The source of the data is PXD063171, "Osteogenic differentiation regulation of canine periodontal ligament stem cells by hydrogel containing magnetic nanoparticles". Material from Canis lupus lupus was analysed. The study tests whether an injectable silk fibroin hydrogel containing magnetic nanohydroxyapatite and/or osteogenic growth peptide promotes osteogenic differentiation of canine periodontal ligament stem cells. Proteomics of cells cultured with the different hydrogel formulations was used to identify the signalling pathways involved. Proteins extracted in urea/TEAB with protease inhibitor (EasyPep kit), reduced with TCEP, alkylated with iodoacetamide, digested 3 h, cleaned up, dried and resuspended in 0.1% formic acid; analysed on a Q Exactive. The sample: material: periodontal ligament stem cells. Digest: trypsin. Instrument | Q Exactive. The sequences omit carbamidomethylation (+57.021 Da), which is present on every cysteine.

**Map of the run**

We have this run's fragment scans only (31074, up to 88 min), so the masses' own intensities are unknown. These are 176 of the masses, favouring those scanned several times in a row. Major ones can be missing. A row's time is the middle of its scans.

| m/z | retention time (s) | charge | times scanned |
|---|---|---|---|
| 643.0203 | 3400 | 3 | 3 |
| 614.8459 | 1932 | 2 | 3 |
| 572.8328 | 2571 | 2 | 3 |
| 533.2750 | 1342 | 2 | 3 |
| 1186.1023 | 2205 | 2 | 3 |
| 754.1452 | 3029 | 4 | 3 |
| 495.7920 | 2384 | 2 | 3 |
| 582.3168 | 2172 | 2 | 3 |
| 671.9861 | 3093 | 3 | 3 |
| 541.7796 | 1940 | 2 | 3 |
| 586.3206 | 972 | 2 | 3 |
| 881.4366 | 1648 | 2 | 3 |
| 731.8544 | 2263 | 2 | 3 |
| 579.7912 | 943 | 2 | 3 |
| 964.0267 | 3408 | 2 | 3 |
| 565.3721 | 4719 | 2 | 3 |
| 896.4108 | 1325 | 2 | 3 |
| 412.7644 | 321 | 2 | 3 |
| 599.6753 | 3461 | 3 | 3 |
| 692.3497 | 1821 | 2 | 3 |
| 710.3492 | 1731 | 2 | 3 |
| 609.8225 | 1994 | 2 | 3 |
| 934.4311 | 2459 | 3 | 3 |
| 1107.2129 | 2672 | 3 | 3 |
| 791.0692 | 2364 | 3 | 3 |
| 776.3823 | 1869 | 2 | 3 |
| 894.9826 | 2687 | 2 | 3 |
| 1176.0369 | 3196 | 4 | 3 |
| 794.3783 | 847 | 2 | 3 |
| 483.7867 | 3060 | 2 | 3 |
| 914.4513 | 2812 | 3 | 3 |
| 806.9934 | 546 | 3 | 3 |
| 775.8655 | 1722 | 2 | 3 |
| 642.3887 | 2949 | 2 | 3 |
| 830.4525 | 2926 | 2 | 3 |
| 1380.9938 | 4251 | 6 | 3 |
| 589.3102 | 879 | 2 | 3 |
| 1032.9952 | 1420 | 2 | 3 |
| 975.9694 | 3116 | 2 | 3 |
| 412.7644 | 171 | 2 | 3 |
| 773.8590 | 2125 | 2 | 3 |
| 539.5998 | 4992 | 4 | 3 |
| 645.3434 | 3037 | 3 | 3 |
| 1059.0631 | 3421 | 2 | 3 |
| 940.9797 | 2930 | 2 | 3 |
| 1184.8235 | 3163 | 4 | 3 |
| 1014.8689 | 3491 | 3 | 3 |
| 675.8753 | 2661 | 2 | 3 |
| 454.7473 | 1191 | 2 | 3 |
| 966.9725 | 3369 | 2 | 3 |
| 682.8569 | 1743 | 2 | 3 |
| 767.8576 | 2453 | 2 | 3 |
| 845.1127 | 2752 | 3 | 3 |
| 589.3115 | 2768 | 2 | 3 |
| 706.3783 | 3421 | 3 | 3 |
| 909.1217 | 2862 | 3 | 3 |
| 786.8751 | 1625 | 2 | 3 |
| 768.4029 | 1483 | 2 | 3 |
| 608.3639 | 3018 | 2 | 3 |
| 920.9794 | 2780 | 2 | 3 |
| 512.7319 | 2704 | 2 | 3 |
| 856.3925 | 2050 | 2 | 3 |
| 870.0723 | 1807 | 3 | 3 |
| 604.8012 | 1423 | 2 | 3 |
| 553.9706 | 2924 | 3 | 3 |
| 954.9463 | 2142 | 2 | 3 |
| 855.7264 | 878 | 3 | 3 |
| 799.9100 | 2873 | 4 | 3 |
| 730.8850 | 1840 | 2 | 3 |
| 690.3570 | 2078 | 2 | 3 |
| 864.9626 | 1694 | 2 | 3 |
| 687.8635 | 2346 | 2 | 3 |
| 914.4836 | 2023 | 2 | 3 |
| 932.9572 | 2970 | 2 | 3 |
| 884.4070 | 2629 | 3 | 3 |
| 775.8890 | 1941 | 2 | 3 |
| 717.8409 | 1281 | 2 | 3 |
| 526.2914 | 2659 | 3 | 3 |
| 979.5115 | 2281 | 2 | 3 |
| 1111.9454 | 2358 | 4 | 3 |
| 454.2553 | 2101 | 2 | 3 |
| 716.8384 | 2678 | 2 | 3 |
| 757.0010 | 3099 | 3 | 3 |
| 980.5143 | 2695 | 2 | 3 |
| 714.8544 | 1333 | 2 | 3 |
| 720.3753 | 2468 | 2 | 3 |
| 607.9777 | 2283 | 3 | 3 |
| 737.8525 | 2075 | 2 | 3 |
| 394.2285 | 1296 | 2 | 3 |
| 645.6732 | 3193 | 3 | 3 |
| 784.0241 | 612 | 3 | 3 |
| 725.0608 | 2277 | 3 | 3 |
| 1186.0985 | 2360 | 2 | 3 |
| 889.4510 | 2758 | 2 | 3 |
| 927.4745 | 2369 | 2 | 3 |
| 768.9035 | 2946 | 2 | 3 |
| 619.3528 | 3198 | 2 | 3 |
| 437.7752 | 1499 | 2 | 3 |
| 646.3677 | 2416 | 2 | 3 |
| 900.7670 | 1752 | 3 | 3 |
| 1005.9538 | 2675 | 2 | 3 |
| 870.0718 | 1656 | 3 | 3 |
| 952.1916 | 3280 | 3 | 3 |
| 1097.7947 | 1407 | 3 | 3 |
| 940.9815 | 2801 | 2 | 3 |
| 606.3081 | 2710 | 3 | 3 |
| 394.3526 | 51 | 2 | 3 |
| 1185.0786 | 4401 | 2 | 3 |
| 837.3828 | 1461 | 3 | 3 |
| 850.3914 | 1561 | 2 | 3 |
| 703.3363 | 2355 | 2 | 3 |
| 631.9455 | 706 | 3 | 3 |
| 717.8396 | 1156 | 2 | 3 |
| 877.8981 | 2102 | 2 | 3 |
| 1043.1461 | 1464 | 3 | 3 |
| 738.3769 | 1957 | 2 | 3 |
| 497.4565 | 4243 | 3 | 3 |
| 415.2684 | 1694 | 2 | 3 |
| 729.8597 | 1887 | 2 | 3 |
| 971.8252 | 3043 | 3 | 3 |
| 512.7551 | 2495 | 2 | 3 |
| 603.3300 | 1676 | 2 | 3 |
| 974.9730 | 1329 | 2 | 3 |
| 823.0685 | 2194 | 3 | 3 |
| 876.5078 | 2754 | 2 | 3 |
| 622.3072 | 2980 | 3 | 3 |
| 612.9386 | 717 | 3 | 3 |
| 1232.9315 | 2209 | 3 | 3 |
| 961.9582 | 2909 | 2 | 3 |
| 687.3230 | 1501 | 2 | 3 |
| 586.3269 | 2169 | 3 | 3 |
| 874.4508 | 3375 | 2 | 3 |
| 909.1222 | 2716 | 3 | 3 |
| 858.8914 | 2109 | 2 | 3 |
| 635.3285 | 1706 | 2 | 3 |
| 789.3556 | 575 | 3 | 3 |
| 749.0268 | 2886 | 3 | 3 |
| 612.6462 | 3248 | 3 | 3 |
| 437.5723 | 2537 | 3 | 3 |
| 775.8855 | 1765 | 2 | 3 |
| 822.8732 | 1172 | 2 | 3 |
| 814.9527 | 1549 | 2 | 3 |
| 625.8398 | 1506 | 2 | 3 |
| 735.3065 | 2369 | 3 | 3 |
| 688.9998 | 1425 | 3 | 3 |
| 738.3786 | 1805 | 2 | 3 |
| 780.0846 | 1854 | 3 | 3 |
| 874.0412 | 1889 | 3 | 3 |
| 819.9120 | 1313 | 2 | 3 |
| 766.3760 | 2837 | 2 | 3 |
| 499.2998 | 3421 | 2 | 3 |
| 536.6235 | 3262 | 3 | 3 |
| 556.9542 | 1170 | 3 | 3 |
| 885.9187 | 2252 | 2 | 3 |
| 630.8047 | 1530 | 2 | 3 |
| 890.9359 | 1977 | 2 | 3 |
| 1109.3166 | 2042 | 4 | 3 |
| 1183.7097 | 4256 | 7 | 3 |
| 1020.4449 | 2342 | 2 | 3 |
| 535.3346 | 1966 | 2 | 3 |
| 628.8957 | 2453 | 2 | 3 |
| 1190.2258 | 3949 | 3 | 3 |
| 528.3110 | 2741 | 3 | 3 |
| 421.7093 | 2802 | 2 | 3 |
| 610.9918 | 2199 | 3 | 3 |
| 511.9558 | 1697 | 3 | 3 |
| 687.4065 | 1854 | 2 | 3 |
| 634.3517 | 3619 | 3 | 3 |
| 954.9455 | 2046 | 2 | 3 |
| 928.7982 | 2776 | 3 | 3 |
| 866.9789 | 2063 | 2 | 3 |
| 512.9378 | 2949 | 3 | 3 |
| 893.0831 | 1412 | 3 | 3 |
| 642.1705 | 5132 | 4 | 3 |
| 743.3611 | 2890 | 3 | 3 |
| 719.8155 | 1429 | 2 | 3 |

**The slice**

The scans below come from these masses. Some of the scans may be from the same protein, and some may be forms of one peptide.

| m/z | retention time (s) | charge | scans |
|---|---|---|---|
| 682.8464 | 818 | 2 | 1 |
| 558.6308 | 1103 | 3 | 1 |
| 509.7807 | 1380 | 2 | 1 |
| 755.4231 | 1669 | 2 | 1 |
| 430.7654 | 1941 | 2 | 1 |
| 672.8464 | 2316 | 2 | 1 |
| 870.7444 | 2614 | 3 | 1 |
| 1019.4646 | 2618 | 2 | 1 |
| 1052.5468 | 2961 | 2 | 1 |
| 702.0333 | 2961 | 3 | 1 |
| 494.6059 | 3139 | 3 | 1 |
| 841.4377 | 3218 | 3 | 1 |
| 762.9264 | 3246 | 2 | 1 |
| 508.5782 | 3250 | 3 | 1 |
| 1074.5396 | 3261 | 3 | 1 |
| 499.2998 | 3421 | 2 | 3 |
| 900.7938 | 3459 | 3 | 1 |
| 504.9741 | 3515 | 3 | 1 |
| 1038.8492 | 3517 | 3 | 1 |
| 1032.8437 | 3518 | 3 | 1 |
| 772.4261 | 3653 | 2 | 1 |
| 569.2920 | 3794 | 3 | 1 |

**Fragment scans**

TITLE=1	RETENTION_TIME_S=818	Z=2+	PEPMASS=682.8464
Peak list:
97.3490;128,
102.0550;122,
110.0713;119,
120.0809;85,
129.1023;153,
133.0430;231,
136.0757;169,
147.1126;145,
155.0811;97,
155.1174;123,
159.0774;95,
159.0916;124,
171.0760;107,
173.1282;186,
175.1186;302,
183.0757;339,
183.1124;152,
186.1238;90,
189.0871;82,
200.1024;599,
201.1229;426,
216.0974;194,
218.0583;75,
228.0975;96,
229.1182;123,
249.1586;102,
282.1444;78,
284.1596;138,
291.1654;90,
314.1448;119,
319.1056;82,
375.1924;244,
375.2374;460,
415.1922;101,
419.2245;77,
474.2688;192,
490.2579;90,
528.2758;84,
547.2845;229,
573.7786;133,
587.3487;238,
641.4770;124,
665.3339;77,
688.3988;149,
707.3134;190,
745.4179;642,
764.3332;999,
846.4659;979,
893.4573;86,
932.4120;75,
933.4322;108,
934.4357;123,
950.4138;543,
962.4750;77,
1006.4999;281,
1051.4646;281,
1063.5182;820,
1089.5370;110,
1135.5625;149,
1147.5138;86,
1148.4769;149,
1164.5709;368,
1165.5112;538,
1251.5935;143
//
Fragment annotation: [(846.4659, "y8"), (1063.5182, "y10"), (745.4179, "y7"), (201.1229, "b2"), (1164.5709, "y11"), (175.1186, "y1"), (1006.4999, "y9"), (375.1924, "y3"), (587.3487, "y5"), (133.0430, "C(cam) immonium"), (474.2688, "y4"), (173.1282, "a2"), (183.1124, "b2-H2O"), (688.3988, "y6"), (1251.5935, "y12"), (284.1596, "b3-H2O"), (573.7786, "y11-H2O²⁺"), (102.0550, "E immonium"), (319.1056, "TGC internal")]
Possible sequences:
- LSTGCTGTLVAER (very strong)
From: Serine protease (PRSS23, A0A8P0TTA6)

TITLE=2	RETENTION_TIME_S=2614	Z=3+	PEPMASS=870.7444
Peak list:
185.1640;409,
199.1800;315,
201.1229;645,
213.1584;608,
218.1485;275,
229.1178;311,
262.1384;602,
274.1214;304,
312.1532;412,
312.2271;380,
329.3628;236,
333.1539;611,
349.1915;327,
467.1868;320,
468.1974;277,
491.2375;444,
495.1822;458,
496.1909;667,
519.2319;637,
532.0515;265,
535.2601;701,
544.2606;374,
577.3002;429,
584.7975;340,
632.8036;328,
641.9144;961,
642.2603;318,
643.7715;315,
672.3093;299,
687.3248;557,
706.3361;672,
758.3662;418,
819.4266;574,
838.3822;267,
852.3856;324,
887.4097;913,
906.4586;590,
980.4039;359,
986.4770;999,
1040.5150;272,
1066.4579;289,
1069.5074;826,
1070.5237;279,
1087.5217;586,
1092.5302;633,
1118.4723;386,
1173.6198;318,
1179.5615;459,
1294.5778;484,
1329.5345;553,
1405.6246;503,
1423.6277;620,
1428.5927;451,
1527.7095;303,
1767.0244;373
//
Fragment annotation: [(986.4770, "b9"), (887.4097, "b8"), (1069.5074, "b10-H2O"), (535.2601, "b10-H2O²⁺"), (706.3361, "y6"), (201.1229, "y2-NH3"), (1092.5302, "y10"), (1423.6277, "y13"), (906.4586, "y8"), (1087.5217, "b10"), (819.4266, "y7"), (687.3248, "b6"), (1405.6246, "y13-H2O"), (1294.5778, "y12"), (1179.5615, "y11"), (577.3002, "y5"), (758.3662, "b7"), (544.2606, "b10²⁺"), (584.7975, "b11-H2O²⁺"), (349.1915, "y3"), (852.3856, "b16²⁺"), (229.1178, "EV internal"), (218.1485, "y2")]
Possible sequences:
- KQEDSVAEVTVEDSGESLEDLMAK isolated at M+1 (very strong)
From: Ubiquitin-like modifier-activating enzyme 5 (UBA5, A0A8C0Z441)

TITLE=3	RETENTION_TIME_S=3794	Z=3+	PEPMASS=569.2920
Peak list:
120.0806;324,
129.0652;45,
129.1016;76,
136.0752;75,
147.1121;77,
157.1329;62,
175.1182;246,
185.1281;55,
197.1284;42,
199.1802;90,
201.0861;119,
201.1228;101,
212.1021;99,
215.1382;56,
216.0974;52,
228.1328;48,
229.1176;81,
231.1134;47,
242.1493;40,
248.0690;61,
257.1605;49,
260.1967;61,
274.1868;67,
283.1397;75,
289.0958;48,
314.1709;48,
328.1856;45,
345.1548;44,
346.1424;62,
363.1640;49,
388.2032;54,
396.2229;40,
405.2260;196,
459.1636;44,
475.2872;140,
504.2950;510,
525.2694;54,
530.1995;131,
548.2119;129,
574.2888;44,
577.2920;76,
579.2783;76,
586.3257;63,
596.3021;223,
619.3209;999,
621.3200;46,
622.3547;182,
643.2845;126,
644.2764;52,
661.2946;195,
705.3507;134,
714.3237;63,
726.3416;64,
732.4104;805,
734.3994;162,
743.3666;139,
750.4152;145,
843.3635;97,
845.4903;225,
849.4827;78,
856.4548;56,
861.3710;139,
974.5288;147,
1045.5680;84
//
Fragment annotation: [(619.3209, "y5"), (732.4104, "y6"), (504.2950, "y4"), (175.1182, "y1"), (845.4903, "y7"), (405.2260, "y3"), (661.2946, "b6"), (974.5288, "y8"), (861.3710, "b8"), (530.1995, "b5-H2O"), (548.2119, "b5"), (643.2845, "b6-H2O"), (201.0861, "AE internal"), (201.1228, "LD-CO internal"), (843.3635, "b8-H2O"), (1045.5680, "y9"), (229.1176, "LD internal"), (274.1868, "y2"), (714.3237, "b7-H2O"), (157.1329, "AL-CO internal"), (346.1424, "DVM internal"), (248.0690, "b2"), (185.1281, "AL internal"), (388.2032, "y3-NH3"), (257.1605, "y2-NH3"), (289.0958, "CQ internal"), (314.1709, "LAE internal"), (231.1134, "VM internal"), (328.1856, "LDV internal"), (459.1636, "b4-H2O")]
Possible sequences:
- SCQTALAEILDVMVR (very strong)
From: Isoleucine--tRNA ligase, mitochondrial (IARS2, A0A8I3Q4S1)

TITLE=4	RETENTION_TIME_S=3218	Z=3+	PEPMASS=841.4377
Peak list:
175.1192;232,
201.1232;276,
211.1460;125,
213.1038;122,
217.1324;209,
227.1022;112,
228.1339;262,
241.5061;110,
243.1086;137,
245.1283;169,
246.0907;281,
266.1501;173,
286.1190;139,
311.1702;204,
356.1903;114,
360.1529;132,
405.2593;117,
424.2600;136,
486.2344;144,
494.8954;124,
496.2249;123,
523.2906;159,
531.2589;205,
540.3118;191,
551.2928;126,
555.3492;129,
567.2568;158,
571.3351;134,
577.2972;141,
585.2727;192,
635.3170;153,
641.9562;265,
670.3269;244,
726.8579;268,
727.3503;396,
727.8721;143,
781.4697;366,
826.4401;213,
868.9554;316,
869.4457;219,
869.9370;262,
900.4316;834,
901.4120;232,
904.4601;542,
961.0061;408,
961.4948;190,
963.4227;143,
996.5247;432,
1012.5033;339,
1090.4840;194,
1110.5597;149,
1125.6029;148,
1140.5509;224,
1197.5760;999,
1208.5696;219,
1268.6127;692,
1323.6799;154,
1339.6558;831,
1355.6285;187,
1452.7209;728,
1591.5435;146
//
Fragment annotation: [(1197.5760, "y10"), (1339.6558, "y12"), (1452.7209, "y13"), (1268.6127, "y11"), (904.4601, "y17²⁺"), (996.5247, "y19²⁺"), (961.0061, "y18²⁺"), (1012.5033, "y8"), (868.9554, "y16²⁺"), (246.0907, "MN internal"), (726.8579, "y13²⁺"), (228.1339, "NL internal"), (670.3269, "y12²⁺"), (175.1192, "y1"), (1140.5509, "y9"), (826.4401, "y6"), (531.2589, "b5"), (585.2727, "b6-NH3"), (286.1190, "b3-H2O"), (243.1086, "AGN internal"), (356.1903, "LAGN internal")]
Possible sequences:
- ATMNLALAGNILAAGQDAHCQLLR (very strong)
From: Prolactin regulatory element-binding protein (PREB, A0A8C0MJ77)

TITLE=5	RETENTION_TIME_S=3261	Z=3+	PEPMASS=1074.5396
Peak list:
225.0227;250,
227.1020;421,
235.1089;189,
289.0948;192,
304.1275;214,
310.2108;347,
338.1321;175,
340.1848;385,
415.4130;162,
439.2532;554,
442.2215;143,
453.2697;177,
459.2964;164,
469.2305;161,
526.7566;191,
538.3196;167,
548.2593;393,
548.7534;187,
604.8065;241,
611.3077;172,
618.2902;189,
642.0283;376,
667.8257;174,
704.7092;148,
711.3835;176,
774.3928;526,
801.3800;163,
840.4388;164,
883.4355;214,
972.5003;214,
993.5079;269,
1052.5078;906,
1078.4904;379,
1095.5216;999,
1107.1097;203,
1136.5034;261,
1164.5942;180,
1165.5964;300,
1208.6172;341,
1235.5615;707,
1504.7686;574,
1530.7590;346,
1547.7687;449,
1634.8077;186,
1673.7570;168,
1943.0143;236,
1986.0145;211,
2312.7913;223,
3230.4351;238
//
Fragment annotation: none
Possible sequences: unknown

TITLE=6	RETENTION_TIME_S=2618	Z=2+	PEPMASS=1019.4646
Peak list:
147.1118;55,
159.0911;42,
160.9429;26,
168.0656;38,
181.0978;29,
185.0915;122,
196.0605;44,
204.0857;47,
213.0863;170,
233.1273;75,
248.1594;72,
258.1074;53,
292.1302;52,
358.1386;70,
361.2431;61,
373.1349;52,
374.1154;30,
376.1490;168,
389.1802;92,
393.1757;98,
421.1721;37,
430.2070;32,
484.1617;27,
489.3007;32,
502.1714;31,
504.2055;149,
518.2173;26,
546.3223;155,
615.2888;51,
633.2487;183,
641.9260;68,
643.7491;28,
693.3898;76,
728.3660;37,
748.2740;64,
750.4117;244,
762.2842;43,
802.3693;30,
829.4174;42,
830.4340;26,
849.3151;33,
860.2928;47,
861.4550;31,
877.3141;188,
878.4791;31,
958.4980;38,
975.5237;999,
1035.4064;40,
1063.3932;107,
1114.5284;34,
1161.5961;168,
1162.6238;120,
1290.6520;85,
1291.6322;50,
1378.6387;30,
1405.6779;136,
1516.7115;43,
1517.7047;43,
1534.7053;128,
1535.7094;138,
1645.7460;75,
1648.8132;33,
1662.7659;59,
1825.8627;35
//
Fragment annotation: [(975.5237, "y9"), (750.4117, "y7"), (877.3141, "b7"), (633.2487, "b5"), (213.0863, "b2"), (1161.5961, "y10"), (376.1490, "b3"), (546.3223, "y5"), (504.2055, "b4"), (1535.7094, "y13 iso1"), (1405.6779, "y12"), (1534.7053, "y13"), (185.0915, "a2"), (1063.3932, "b8"), (389.1802, "PYQ internal"), (1290.6520, "y11"), (693.3898, "y6"), (1645.7460, "y14-NH3"), (248.1594, "y2"), (358.1386, "b3-H2O"), (748.2740, "b6"), (361.2431, "y3"), (1662.7659, "y14"), (147.1118, "y1"), (258.1074, "QE internal"), (292.1302, "YQ internal"), (373.1349, "QED internal"), (615.2888, "PQGFGQ internal"), (860.2928, "b7-NH3"), (1517.7047, "y13-H2O iso1"), (1516.7115, "y13-H2O"), (159.0911, "W immonium"), (1035.4064, "a8"), (958.4980, "y9-NH3"), (421.1721, "YQE internal"), (489.3007, "y4"), (430.2070, "PQGF internal"), (878.4791, "y8"), (374.1154, "EDE internal")]
Possible sequences:
- DPYQEDEWPQGFGQLTK (very strong)
From: Lysosomal acid phosphatase (ACP2, A0A8P0P370)

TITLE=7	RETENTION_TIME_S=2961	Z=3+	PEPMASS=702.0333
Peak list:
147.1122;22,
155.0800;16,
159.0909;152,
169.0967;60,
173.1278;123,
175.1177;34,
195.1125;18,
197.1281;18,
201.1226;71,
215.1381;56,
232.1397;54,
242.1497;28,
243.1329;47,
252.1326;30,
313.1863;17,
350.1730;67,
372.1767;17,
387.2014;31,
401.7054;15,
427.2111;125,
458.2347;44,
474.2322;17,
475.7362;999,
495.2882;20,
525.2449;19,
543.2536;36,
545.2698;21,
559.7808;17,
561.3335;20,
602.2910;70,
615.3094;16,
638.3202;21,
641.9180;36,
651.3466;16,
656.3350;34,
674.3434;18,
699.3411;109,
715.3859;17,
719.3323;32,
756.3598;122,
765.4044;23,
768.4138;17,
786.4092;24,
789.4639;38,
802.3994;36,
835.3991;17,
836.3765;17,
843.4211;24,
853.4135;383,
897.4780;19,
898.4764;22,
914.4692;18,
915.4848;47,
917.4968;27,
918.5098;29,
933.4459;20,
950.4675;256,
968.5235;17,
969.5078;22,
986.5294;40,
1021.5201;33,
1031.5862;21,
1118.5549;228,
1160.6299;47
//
Fragment annotation: [(475.7362, "y10²⁺"), (853.4135, "y9"), (950.4675, "y10"), (1118.5549, "y12"), (159.0909, "W immonium"), (427.2111, "y9²⁺"), (173.1278, "a2"), (756.3598, "y8"), (699.3411, "y7"), (201.1226, "b2"), (602.2910, "y6"), (350.1730, "y7²⁺"), (169.0967, "AP internal"), (232.1397, "y2"), (915.4848, "b8"), (458.2347, "y4"), (986.5294, "b9"), (543.2536, "b5-H2O"), (802.3994, "b7"), (175.1177, "y1"), (656.3350, "b6-H2O"), (387.2014, "b3"), (252.1326, "PPG internal"), (242.1497, "LQ internal"), (969.5078, "b9-NH3"), (545.2698, "y5"), (933.4459, "y10-NH3"), (897.4780, "b8-H2O"), (674.3434, "b6"), (195.1125, "PP internal"), (836.3765, "y9-NH3"), (474.2322, "b4"), (968.5235, "b9-H2O"), (559.7808, "y12²⁺"), (313.1863, "QLA internal"), (835.3991, "y9-H2O"), (155.0800, "PG internal")]
Possible sequences:
- SLWSSLQLAPAPPGPGSPEGR (very strong)
From: ADP-dependent glucokinase (ADPGK, A0A8C0SWB0)

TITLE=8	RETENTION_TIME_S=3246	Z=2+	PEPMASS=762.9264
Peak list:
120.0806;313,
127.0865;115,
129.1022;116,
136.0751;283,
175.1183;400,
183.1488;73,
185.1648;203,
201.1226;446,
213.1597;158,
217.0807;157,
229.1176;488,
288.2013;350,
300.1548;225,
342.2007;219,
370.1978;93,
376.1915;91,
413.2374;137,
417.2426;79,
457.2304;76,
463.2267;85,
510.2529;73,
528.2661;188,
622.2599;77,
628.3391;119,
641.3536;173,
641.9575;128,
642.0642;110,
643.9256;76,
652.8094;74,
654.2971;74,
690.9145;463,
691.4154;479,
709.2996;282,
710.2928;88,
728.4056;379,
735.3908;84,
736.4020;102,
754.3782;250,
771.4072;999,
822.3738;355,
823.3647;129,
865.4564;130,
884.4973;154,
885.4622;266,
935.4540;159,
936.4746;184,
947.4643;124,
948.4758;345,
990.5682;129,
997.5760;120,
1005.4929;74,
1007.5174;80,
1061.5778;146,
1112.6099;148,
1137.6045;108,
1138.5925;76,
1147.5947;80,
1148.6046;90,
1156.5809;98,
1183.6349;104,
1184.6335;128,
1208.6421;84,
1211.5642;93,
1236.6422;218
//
Fragment annotation: [(771.4072, "y6"), (229.1176, "b2"), (201.1226, "a2"), (175.1183, "y1"), (754.3782, "y6-NH3"), (300.1548, "LAD internal"), (342.2007, "b3"), (528.2661, "b5"), (641.3536, "b6"), (884.4973, "y7"), (1112.6099, "y9"), (413.2374, "b4"), (1184.6335, "y10 iso1"), (997.5760, "y8"), (1183.6349, "y10"), (510.2529, "b5-H2O")]
Possible sequences:
- DILADLIPK[+43.0058]EQAR (strong)
From: Citrate synthase (CS, A0A8P0T1Y0)

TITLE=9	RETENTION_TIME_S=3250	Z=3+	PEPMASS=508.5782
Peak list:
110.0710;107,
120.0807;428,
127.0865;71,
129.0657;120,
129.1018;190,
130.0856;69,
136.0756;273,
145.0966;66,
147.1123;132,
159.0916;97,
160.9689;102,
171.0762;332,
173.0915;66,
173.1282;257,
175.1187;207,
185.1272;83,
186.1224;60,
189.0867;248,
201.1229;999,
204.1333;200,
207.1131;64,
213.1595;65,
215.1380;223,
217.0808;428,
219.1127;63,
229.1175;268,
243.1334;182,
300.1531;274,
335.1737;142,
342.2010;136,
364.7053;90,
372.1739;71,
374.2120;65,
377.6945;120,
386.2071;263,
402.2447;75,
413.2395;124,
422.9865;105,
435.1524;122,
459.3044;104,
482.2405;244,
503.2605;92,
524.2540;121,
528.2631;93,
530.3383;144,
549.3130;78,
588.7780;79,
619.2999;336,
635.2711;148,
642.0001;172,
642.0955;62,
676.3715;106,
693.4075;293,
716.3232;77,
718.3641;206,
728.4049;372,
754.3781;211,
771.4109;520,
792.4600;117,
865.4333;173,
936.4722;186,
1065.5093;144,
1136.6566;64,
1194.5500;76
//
Fragment annotation: [(217.0808, "b2"), (120.0807, "F immonium"), (619.2999, "y5"), (189.0867, "a2"), (482.2405, "y4"), (718.3641, "y6"), (204.1333, "y2"), (129.1018, "y1-H2O"), (936.4722, "y8"), (865.4333, "y7"), (1065.5093, "y9"), (335.1737, "y3"), (147.1123, "y1"), (524.2540, "y9-H2O²⁺"), (110.0710, "H immonium"), (588.7780, "y10-H2O²⁺"), (1194.5500, "y10"), (372.1739, "LEE internal"), (130.0856, "y1-NH3"), (186.1224, "y2-H2O")]
Possible sequences:
- TDLEEAFVHFMGK (very strong)
From: ADP-dependent glucokinase (ADPGK, A0A8C0SWB0)

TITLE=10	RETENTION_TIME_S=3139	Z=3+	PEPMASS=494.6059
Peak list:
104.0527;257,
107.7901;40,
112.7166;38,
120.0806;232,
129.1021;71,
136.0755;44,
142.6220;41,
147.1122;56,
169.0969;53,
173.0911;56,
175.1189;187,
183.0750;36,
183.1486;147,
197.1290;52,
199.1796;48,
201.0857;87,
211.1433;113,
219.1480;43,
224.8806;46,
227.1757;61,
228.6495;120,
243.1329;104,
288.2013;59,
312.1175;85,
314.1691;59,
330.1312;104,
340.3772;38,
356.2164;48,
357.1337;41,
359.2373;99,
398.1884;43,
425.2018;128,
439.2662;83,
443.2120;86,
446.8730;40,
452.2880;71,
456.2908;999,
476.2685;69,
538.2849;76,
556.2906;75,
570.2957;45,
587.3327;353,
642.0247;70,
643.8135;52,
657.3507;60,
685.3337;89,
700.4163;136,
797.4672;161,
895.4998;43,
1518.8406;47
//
Fragment annotation: [(456.2908, "y4"), (587.3327, "y5"), (104.0527, "M immonium"), (175.1189, "y1"), (797.4672, "y7"), (183.1486, "PL-CO internal"), (700.4163, "y6"), (425.2018, "b4-H2O"), (228.6495, "y4²⁺"), (211.1433, "PL internal"), (330.1312, "b3"), (243.1329, "EL internal"), (359.2373, "y3"), (685.3337, "b6"), (201.0857, "b2"), (443.2120, "b4"), (312.1175, "b3-H2O"), (439.2662, "y4-NH3"), (538.2849, "b5-H2O"), (556.2906, "b5"), (227.1757, "LL internal"), (314.1691, "AEL internal"), (288.2013, "y2"), (173.0911, "a2"), (169.0969, "PA internal"), (356.2164, "ELL internal"), (199.1796, "LL-CO internal"), (570.2957, "y5-NH3"), (183.0750, "b2-H2O")]
Possible sequences:
- EAELLEPLMPAIR (very strong)
From: Coatomer subunit beta (COPB1, A0A8C0T686)

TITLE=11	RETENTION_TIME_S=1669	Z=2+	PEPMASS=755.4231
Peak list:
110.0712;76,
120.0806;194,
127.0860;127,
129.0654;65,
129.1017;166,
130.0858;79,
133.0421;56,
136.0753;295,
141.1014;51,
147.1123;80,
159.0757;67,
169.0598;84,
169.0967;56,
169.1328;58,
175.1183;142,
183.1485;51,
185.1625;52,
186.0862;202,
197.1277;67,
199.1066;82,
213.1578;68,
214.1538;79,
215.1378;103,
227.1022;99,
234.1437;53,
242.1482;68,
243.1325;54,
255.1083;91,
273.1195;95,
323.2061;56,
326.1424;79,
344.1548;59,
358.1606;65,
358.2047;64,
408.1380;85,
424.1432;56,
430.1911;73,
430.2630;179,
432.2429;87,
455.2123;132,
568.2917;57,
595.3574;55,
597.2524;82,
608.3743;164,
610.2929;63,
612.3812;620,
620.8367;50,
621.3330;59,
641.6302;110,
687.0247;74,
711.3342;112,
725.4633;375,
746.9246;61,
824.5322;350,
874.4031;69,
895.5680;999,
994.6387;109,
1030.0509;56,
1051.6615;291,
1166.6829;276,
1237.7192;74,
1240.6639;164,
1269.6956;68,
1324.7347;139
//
Fragment annotation: [(895.5680, "y8"), (612.3812, "y5"), (725.4633, "y6"), (824.5322, "y7"), (1051.6615, "y10"), (1166.6829, "y11"), (186.0862, "b2"), (175.1183, "y1"), (994.6387, "y9"), (273.1195, "b3"), (255.1083, "b3-H2O"), (169.0598, "b2-NH3"), (326.1424, "b4-H2O"), (214.1538, "LQ-CO internal"), (1237.7192, "y12"), (242.1482, "LQ internal"), (213.1578, "VI internal"), (197.1277, "PV internal"), (159.0757, "SA internal"), (344.1548, "b4"), (169.1328, "PV-CO internal"), (595.3574, "y5-NH3"), (185.1625, "VI-CO internal")]
Possible sequences:
- GQSADGVAVIPVLQR (very strong)
From: ADP-sugar pyrophosphatase (NUDT5, A0A8C0NKB2)

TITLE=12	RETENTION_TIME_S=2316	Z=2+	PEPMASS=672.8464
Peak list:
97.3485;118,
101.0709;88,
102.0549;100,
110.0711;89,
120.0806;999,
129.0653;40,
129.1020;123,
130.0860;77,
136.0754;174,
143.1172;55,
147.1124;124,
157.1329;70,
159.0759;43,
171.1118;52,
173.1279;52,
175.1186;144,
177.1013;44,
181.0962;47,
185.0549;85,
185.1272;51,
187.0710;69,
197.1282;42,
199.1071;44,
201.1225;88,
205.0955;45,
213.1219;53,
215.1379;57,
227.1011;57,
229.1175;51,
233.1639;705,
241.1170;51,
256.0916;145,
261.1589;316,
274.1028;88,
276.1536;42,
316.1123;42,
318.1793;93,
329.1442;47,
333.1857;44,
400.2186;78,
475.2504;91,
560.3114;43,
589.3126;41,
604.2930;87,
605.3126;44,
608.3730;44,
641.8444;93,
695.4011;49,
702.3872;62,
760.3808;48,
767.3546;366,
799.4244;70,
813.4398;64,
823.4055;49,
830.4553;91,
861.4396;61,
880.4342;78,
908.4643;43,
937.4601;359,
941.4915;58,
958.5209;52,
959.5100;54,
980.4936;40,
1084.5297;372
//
Fragment annotation: [(120.0806, "F immonium"), (233.1639, "a2"), (1084.5297, "y9"), (767.3546, "y6"), (937.4601, "y8"), (261.1589, "b2"), (136.0754, "Y immonium"), (147.1124, "y1"), (129.1020, "y1-H2O"), (102.0549, "E immonium"), (318.1793, "LFG internal"), (475.2504, "y4"), (101.0709, "Q immonium"), (604.2930, "y5"), (880.4342, "y7"), (130.0860, "y1-NH3"), (143.1172, "GI-CO internal"), (171.1118, "GI internal"), (329.1442, "EQA internal"), (205.0955, "FG internal"), (177.1013, "FG-CO internal"), (276.1536, "y2"), (980.4936, "b8-H2O")]
Possible sequences:
- FLFGIYEQAEK (very strong)
From: Lysosomal acid phosphatase (ACP2, A0A8P0P370)

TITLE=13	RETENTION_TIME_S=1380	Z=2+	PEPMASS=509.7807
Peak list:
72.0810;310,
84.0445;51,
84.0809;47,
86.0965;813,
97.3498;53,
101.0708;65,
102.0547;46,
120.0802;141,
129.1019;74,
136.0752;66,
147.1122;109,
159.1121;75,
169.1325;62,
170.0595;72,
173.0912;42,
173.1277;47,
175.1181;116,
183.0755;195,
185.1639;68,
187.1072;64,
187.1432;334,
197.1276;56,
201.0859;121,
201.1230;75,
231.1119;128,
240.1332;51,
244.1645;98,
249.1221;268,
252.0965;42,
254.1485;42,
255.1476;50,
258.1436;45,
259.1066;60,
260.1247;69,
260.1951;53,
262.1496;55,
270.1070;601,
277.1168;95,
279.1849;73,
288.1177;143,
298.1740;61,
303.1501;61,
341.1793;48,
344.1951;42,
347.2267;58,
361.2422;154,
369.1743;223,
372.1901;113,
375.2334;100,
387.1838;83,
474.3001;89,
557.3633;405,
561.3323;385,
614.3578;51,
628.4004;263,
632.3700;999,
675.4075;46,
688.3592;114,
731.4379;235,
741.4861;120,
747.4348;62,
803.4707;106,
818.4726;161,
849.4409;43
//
Fragment annotation: [(632.3700, "y6"), (86.0965, "L/I immonium"), (270.1070, "b3-H2O"), (561.3323, "y5"), (72.0810, "V immonium"), (731.4379, "y7"), (369.1743, "b4-H2O"), (183.0755, "b2-H2O"), (818.4726, "y8"), (288.1177, "b3"), (201.0859, "b2"), (175.1181, "y1"), (375.2334, "y3"), (474.3001, "y4"), (387.1838, "b4"), (159.1121, "SV-CO internal"), (201.1230, "IS internal"), (260.1247, "a3"), (187.1072, "SV internal"), (262.1496, "y2"), (614.3578, "y6-H2O"), (240.1332, "ASV-H2O internal"), (173.1277, "IS-CO internal"), (102.0547, "a1"), (258.1436, "ASV internal"), (173.0912, "a2")]
Possible sequences:
- [+42.0106]-SASVASVISR (very strong)
From: Dolichyl-diphosphooligosaccharide--protein glycosyltransferase subunit DAD1 (DAD1, E2R4X3)
Probably co-isolated: EFIAPVTLK (2+, m/z 509.30): y1 147.1122, y2 260.1951, b2 277.1168, y3 361.2422, y5 557.3633, y6 628.4004, y7 741.4861

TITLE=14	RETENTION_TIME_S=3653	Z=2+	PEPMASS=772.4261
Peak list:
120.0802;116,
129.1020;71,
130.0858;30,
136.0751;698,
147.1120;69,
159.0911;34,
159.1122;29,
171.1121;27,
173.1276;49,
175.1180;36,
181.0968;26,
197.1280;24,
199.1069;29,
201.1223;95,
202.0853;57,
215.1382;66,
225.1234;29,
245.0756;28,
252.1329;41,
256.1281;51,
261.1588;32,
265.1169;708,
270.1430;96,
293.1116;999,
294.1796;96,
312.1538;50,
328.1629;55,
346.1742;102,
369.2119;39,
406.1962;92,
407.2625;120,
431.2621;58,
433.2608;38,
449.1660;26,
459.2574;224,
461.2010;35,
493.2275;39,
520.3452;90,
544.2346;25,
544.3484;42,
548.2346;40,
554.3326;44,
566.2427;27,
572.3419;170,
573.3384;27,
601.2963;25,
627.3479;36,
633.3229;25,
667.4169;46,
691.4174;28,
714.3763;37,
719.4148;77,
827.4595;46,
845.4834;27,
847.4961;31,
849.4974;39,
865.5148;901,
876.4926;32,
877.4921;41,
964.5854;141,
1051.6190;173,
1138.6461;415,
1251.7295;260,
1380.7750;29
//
Fragment annotation: [(293.1116, "b2"), (865.5148, "y7"), (265.1169, "a2"), (136.0751, "Y immonium"), (1138.6461, "y10"), (1251.7295, "y11"), (459.2574, "PTFL internal"), (1051.6190, "y9"), (572.3419, "PTFLL internal"), (964.5854, "y8"), (407.2625, "y3"), (120.0802, "F immonium"), (346.1742, "PTF internal"), (294.1796, "y2"), (201.1223, "IS internal"), (406.1962, "b3"), (520.3452, "y4"), (719.4148, "PTFLLF internal"), (129.1020, "y1-H2O"), (147.1120, "y1"), (328.1629, "PTF-H2O internal"), (173.1276, "IS-CO internal"), (667.4169, "y5"), (493.2275, "b4"), (433.2608, "y7²⁺"), (261.1588, "FL internal"), (847.4961, "y7-H2O"), (130.0858, "y1-NH3"), (199.1069, "PT internal"), (1380.7750, "y12"), (171.1121, "PT-CO internal"), (181.0968, "PT-H2O internal"), (197.1280, "VP internal")]
Possible sequences:
- YEISSVPTFLLFK (very strong)
From: Glutaredoxin 3 (GLRX3, A0A8I3SBI2)

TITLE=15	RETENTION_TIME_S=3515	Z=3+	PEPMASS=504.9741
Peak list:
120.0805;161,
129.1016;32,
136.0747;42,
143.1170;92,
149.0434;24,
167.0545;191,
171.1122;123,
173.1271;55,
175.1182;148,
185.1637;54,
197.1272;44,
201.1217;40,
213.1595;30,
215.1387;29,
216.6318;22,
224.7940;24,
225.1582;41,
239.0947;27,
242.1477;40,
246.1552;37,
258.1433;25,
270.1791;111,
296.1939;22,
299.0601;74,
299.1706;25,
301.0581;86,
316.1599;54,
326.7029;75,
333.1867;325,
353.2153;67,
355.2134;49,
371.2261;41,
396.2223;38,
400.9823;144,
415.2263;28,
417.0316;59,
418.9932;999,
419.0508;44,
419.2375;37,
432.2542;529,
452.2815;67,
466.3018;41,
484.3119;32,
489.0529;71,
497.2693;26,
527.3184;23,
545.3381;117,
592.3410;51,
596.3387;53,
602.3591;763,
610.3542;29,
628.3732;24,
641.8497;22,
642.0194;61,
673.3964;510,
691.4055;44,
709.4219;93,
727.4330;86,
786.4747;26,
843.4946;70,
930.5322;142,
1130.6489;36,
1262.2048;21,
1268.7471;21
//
Fragment annotation: [(602.3591, "y6"), (432.2542, "y4"), (673.3964, "y7"), (333.1867, "y3"), (175.1182, "y1"), (930.5322, "y10"), (171.1122, "b2"), (545.3381, "y5"), (270.1791, "b3"), (709.4219, "b8-H2O"), (143.1170, "a2"), (727.4330, "b8"), (843.4946, "y9"), (173.1271, "TV-CO internal"), (316.1599, "y3-NH3"), (185.1637, "VI-CO internal"), (197.1272, "IT-H2O internal"), (691.4055, "y15-H2O²⁺"), (466.3018, "b5-H2O"), (371.2261, "GVIT internal"), (242.1477, "GLA internal"), (201.1217, "TV internal"), (246.1552, "y2"), (1130.6489, "y12"), (484.3119, "b5"), (213.1595, "VI internal"), (215.1387, "IT internal"), (415.2263, "y4-NH3"), (786.4747, "y8"), (258.1433, "SGL internal"), (299.1706, "GLAG internal"), (216.6318, "y4²⁺")]
Possible sequences:
- IGVITVSGLAGLVSAR (very strong)
From: MICOS complex subunit (APOOL, A0A8C0NN20)

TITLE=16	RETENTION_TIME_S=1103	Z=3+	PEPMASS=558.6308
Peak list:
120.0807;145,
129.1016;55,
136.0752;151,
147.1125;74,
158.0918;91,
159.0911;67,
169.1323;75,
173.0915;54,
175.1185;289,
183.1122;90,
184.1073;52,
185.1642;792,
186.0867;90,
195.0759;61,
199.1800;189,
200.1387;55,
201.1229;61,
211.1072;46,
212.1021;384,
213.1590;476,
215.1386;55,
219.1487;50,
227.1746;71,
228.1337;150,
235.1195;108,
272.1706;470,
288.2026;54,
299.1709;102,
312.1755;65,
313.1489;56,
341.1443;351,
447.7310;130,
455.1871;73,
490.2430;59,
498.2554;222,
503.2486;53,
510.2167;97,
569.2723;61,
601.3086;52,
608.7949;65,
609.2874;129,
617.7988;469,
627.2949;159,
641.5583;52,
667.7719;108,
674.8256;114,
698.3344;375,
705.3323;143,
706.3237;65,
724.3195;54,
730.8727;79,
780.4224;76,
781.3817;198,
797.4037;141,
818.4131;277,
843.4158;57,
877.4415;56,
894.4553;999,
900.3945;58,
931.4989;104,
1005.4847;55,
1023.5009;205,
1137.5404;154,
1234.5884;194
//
Fragment annotation: [(894.4553, "y7"), (185.1642, "a2"), (213.1590, "b2"), (617.7988, "y10²⁺"), (212.1021, "NP internal"), (698.3344, "y5"), (341.1443, "PNE internal"), (175.1185, "y1"), (498.2554, "y3"), (1023.5009, "y8"), (1234.5884, "y10"), (627.2949, "y4"), (1137.5404, "y9"), (228.1337, "IN internal"), (797.4037, "y6"), (447.7310, "y7²⁺"), (609.2874, "y4-H2O"), (674.8256, "y11²⁺"), (158.0918, "y1-NH3"), (780.4224, "b7"), (455.1871, "NPNE internal"), (159.0911, "W immonium"), (608.7949, "y10-H2O²⁺"), (312.1755, "y2"), (569.2723, "y9²⁺"), (200.1387, "IN-CO internal"), (1005.4847, "y8-H2O"), (503.2486, "y8-H2O²⁺"), (184.1073, "NP-CO internal")]
Possible sequences:
- IVINPNEPVAEWHR (very strong)
From: ADP-dependent glucokinase (ADPGK, A0A8C0SWB0)

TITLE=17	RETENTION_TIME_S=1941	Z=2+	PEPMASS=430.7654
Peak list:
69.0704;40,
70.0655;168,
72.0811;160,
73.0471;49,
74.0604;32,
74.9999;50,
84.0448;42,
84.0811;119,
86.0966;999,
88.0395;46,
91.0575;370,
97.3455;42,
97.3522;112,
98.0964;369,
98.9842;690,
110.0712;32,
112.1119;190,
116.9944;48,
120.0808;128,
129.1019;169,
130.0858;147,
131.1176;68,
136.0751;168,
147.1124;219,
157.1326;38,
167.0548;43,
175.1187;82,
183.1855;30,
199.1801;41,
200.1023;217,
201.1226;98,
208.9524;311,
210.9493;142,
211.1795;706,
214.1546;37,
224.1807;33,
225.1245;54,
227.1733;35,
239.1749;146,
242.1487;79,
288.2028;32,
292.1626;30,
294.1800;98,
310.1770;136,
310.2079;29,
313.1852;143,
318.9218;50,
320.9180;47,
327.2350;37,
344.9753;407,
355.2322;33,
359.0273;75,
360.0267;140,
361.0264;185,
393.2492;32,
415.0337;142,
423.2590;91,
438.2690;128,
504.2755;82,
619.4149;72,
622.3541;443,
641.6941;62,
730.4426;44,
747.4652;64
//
Fragment annotation: [(86.0966, "L/I immonium"), (211.1795, "a2"), (622.3541, "y5"), (147.1124, "y1"), (112.1119, "a1"), (129.1019, "y1-H2O"), (136.0751, "Y immonium"), (72.0811, "V immonium"), (130.0858, "y1-NH3"), (239.1749, "b2"), (313.1852, "AQL internal"), (310.1770, "y2"), (438.2690, "b4"), (84.0811, "K-NH3 immonium"), (423.2590, "y3"), (84.0448, "Q-NH3 immonium"), (292.1626, "y2-H2O"), (310.2079, "b3")]
Possible sequences:
- [+26.0157]-LVAQLYK (strong)
From: Citrate synthase (CS, A0A8P0T1Y0)

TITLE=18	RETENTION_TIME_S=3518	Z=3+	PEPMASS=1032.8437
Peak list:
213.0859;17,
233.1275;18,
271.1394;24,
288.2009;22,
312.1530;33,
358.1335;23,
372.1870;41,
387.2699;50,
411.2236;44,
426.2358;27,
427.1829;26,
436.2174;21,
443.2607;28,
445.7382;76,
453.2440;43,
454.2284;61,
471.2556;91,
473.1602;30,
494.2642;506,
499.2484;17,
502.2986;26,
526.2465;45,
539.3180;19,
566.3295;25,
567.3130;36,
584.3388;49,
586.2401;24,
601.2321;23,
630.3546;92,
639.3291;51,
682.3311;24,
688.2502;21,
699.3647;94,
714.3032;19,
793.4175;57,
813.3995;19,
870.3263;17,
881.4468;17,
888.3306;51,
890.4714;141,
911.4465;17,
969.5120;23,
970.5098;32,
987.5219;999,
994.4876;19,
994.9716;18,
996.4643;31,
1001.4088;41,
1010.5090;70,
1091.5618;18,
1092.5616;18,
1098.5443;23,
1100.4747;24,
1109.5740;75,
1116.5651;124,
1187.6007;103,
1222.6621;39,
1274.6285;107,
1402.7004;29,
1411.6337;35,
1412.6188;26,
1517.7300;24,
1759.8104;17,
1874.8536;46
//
Fragment annotation: [(987.5219, "y9"), (494.2642, "y9²⁺"), (890.4714, "y8"), (1116.5651, "y10"), (1274.6285, "y12"), (1187.6007, "y11"), (699.3647, "b7"), (630.3546, "y6"), (471.2556, "b5"), (445.7382, "y8²⁺"), (1109.5740, "b11"), (1010.5090, "b10"), (454.2284, "b5-NH3"), (793.4175, "y7"), (639.3291, "PDVVIN[+0.9840] internal"), (387.2699, "y3"), (584.3388, "b6"), (1874.8536, "y18"), (411.2236, "PDVV internal"), (453.2440, "b5-H2O"), (372.1870, "b4"), (1222.6621, "b12"), (567.3130, "b6-NH3"), (312.1530, "PDV internal"), (1402.7004, "y13"), (443.2607, "a5"), (427.1829, "DPDV internal"), (502.2986, "y4"), (566.3295, "b6-H2O"), (1517.7300, "y14"), (682.3311, "b7-NH3"), (271.1394, "GNV internal"), (969.5120, "y9-H2O"), (1098.5443, "y10-H2O"), (358.1335, "N[+0.9840]GGQ internal"), (288.2009, "y2"), (1092.5616, "b11-NH3"), (1091.5618, "b11-H2O"), (911.4465, "b9"), (1759.8104, "y17"), (213.0859, "DP internal")]
Possible sequences:
- SLGNVIDPDVVIN[+0.9840]GGQDQSAEPPYGADVLR (very strong)
From: Isoleucine--tRNA ligase, mitochondrial (IARS2, A0A8I3Q4S1)

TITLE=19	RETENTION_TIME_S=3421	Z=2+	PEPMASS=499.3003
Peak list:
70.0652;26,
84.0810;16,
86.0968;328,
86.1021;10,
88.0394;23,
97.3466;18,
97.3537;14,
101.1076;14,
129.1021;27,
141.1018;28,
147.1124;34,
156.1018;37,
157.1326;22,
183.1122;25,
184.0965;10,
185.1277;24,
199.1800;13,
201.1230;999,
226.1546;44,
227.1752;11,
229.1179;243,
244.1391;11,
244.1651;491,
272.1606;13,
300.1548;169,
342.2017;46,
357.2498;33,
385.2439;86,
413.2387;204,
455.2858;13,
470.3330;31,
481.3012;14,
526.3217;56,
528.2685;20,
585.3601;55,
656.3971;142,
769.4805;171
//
Compared with scan 8, the neutral mass is about 527.25 Da lighter. The peaks in common include that scan's b2, b3, b4 and b5. Moved by the same mass: scan 8's y7 to 357.2498 (y3 here), y8 to 470.3330 (y4 here), y9 to 585.3601 (y5 here), y10 to 656.3971 (y6 here).
Fragment annotation: [(201.1230, "a2"), (244.1651, "y2"), (86.0968, "L/I immonium"), (229.1179, "b2"), (413.2387, "b4"), (769.4805, "y7"), (300.1548, "LAD internal"), (656.3971, "y6"), (385.2439, "y7²⁺"), (585.3601, "y5"), (342.2017, "b3"), (226.1546, "y2-H2O"), (147.1124, "y1"), (357.2498, "y3"), (470.3330, "y4"), (129.1021, "y1-H2O"), (70.0652, "P immonium"), (185.1277, "LA internal"), (88.0394, "a1"), (157.1326, "LA-CO internal"), (528.2685, "b5"), (84.0810, "K-NH3 immonium"), (101.1076, "K immonium"), (199.1800, "IL-CO internal"), (227.1752, "IL internal")]
Possible sequences:
- DILADLIPK (very strong)
From: Citrate synthase (CS, A0A8P0T1Y0)

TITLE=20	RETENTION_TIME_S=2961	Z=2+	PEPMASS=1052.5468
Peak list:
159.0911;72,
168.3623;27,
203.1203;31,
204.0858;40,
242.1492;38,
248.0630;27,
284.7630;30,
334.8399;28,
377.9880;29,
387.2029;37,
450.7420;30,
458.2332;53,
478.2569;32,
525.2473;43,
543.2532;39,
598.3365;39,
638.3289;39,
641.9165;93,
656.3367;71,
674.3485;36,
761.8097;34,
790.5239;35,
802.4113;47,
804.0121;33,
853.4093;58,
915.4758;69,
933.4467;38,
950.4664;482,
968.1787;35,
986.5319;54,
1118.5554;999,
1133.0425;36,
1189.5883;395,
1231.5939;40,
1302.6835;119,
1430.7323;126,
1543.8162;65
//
The same neutral mass as scan 7, in a different charge state and at about the same time. The peaks in common include that scan's b6, b7, b8, b9, y4, y9, y10 and y12.
Fragment annotation: [(1118.5554, "y12"), (950.4664, "y10"), (1189.5883, "y13"), (1430.7323, "y15"), (1302.6835, "y14"), (159.0911, "W immonium"), (656.3367, "b6-H2O"), (915.4758, "b8"), (1543.8162, "y16"), (853.4093, "y9"), (986.5319, "b9"), (458.2332, "y4"), (802.4113, "b7"), (543.2532, "b5-H2O"), (242.1492, "LQ internal"), (933.4467, "y10-NH3"), (387.2029, "b3"), (674.3485, "b6")]
Possible sequences:
- SLWSSLQLAPAPPGPGSPEGR (strong)
From: ADP-dependent glucokinase (ADPGK, A0A8C0SWB0)

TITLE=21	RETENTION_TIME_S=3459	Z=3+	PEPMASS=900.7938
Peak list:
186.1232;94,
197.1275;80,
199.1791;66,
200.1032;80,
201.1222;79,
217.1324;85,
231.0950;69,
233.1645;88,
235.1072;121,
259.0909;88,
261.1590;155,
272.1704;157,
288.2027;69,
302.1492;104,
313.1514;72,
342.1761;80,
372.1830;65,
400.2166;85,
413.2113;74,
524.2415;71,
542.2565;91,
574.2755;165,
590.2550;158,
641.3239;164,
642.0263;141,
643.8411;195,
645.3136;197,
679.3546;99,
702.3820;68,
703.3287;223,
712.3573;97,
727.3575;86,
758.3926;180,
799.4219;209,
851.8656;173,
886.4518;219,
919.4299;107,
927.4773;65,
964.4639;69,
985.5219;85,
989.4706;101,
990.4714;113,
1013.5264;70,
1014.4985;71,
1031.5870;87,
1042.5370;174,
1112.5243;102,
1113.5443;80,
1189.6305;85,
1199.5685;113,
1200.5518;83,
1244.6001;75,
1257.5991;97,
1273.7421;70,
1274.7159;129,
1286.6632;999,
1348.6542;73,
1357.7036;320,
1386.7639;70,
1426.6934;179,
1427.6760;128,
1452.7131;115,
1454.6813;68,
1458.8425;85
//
Fragment annotation: [(1286.6632, "y12"), (1357.7036, "y13"), (703.3287, "b7"), (886.4518, "y8"), (645.3136, "y6"), (643.8411, "y12²⁺"), (758.3926, "y7"), (1042.5370, "y10"), (574.2755, "y5"), (590.2550, "b6"), (272.1704, "y2"), (302.1492, "PFG internal"), (679.3546, "y13²⁺"), (985.5219, "y9"), (200.1032, "QA internal"), (1244.6001, "b14"), (313.1514, "PAGS internal")]
Possible sequences:
- GADFQALPAGSSAAVAPFGVQLACAAPR (strong)
From: Thrombomodulin (THBD, Q5W7P8)

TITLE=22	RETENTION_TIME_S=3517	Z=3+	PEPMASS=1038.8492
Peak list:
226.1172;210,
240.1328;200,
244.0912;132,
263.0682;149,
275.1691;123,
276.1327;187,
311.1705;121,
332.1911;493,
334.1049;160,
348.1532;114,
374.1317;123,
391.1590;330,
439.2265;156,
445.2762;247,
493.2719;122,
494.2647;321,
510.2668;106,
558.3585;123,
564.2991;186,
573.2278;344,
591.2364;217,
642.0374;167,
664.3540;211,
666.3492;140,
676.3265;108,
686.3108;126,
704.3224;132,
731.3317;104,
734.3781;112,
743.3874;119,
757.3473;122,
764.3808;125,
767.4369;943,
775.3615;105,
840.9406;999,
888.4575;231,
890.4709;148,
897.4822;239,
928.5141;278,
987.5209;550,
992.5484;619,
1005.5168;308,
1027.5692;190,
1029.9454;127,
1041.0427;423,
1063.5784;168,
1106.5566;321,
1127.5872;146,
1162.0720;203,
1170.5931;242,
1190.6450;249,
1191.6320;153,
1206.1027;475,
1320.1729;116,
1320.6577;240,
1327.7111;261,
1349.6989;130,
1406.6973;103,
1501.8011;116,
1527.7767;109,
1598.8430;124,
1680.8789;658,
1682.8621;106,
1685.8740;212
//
Fragment annotation: [(840.9406, "y17²⁺"), (1680.8789, "y17"), (332.1911, "y3"), (1206.1027, "y24²⁺"), (1041.0427, "y21²⁺"), (573.2278, "b5-H2O"), (391.1590, "FQD internal"), (1106.5566, "y22²⁺"), (1005.5168, "y20²⁺"), (928.5141, "y10"), (1327.7111, "y13"), (1190.6450, "y12"), (445.2762, "y4"), (1170.5931, "y23²⁺"), (897.4822, "y18²⁺"), (591.2364, "b5"), (664.3540, "y13²⁺"), (226.1172, "PGA internal"), (1162.0720, "y23-NH3²⁺"), (1027.5692, "y11"), (276.1327, "FQ internal"), (704.3224, "b6"), (244.0912, "QD internal"), (686.3108, "b6-H2O"), (275.1691, "y2"), (558.3585, "y5"), (757.3473, "b7-H2O"), (1320.1729, "y26²⁺"), (348.1532, "b3"), (676.3265, "a6"), (775.3615, "b7")]
Possible sequences:
- EAFQDIAQMASELPGAQHYVGGNAALIGQK (very strong)
From: ADP-dependent glucokinase (ADPGK, A0A8C0SWB0)

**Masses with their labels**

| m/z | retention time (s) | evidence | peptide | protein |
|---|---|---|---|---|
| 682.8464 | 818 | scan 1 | LSTGCTGTLVAER | PRSS23 |
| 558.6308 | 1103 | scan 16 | IVINPNEPVAEWHR | ADPGK |
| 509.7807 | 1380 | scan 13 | [+42.0106]-SASVASVISR | DAD1 |
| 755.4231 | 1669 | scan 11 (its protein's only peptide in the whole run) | GQSADGVAVIPVLQR | NUDT5 (rests on one peptide) |
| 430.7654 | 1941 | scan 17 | [+26.0157]-LVAQLYK | Citrate synthase (A0A8P0T1Y0) |
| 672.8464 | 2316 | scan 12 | FLFGIYEQAEK | ACP2 |
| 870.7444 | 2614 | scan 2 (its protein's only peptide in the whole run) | KQEDSVAEVTVEDSGESLEDLMAK isolated at M+1 | UBA5 (rests on one peptide) |
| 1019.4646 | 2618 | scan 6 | DPYQEDEWPQGFGQLTK | ACP2 |
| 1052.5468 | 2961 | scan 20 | SLWSSLQLAPAPPGPGSPEGR | ADPGK |
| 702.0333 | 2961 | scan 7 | SLWSSLQLAPAPPGPGSPEGR | ADPGK |
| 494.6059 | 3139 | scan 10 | EAELLEPLMPAIR | COPB1 |
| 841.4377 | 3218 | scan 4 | ATMNLALAGNILAAGQDAHCQLLR | PREB |
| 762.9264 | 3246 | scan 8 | DILADLIPK[+43.0058]EQAR | Citrate synthase (A0A8P0T1Y0) |
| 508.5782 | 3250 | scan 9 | TDLEEAFVHFMGK | ADPGK |
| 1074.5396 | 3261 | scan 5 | unknown | - |
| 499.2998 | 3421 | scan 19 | DILADLIPK | Citrate synthase (A0A8P0T1Y0) |
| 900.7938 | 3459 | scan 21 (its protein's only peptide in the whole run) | GADFQALPAGSSAAVAPFGVQLACAAPR | THBD (rests on one peptide) |
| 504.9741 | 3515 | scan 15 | IGVITVSGLAGLVSAR | APOOL |
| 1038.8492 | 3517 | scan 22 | EAFQDIAQMASELPGAQHYVGGNAALIGQK | ADPGK |
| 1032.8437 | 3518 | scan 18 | SLGNVIDPDVVIN[+0.9840]GGQDQSAEPPYGADVLR | IARS2 |
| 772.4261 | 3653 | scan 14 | YEISSVPTFLLFK | GLRX3 |
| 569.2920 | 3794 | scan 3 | SCQTALAEILDVMVR | IARS2 |

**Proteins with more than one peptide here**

- Scans 3 and 18: 2 peptides of Isoleucine--tRNA ligase, mitochondrial (IARS2, A0A8I3Q4S1). These scans cover residues 663-692 and 813-827 of its 1031 residues.
- Scans 6 and 12: 2 peptides of Lysosomal acid phosphatase (ACP2, A0A8P0P370). These scans cover residues 54-70 and 242-252 of its 433 residues.
- Scans 7, 9, 16, 20 and 22: 4 peptides of ADP-dependent glucokinase (ADPGK, A0A8C0SWB0). These scans cover residues 34-54, 111-123, 135-164 and 442-455 of its 495 residues.
- Scans 8, 17 and 19: 3 peptides of Citrate synthase (CS, A0A8P0T1Y0). These scans cover residues 35-47 and 376-382 of its 527 residues.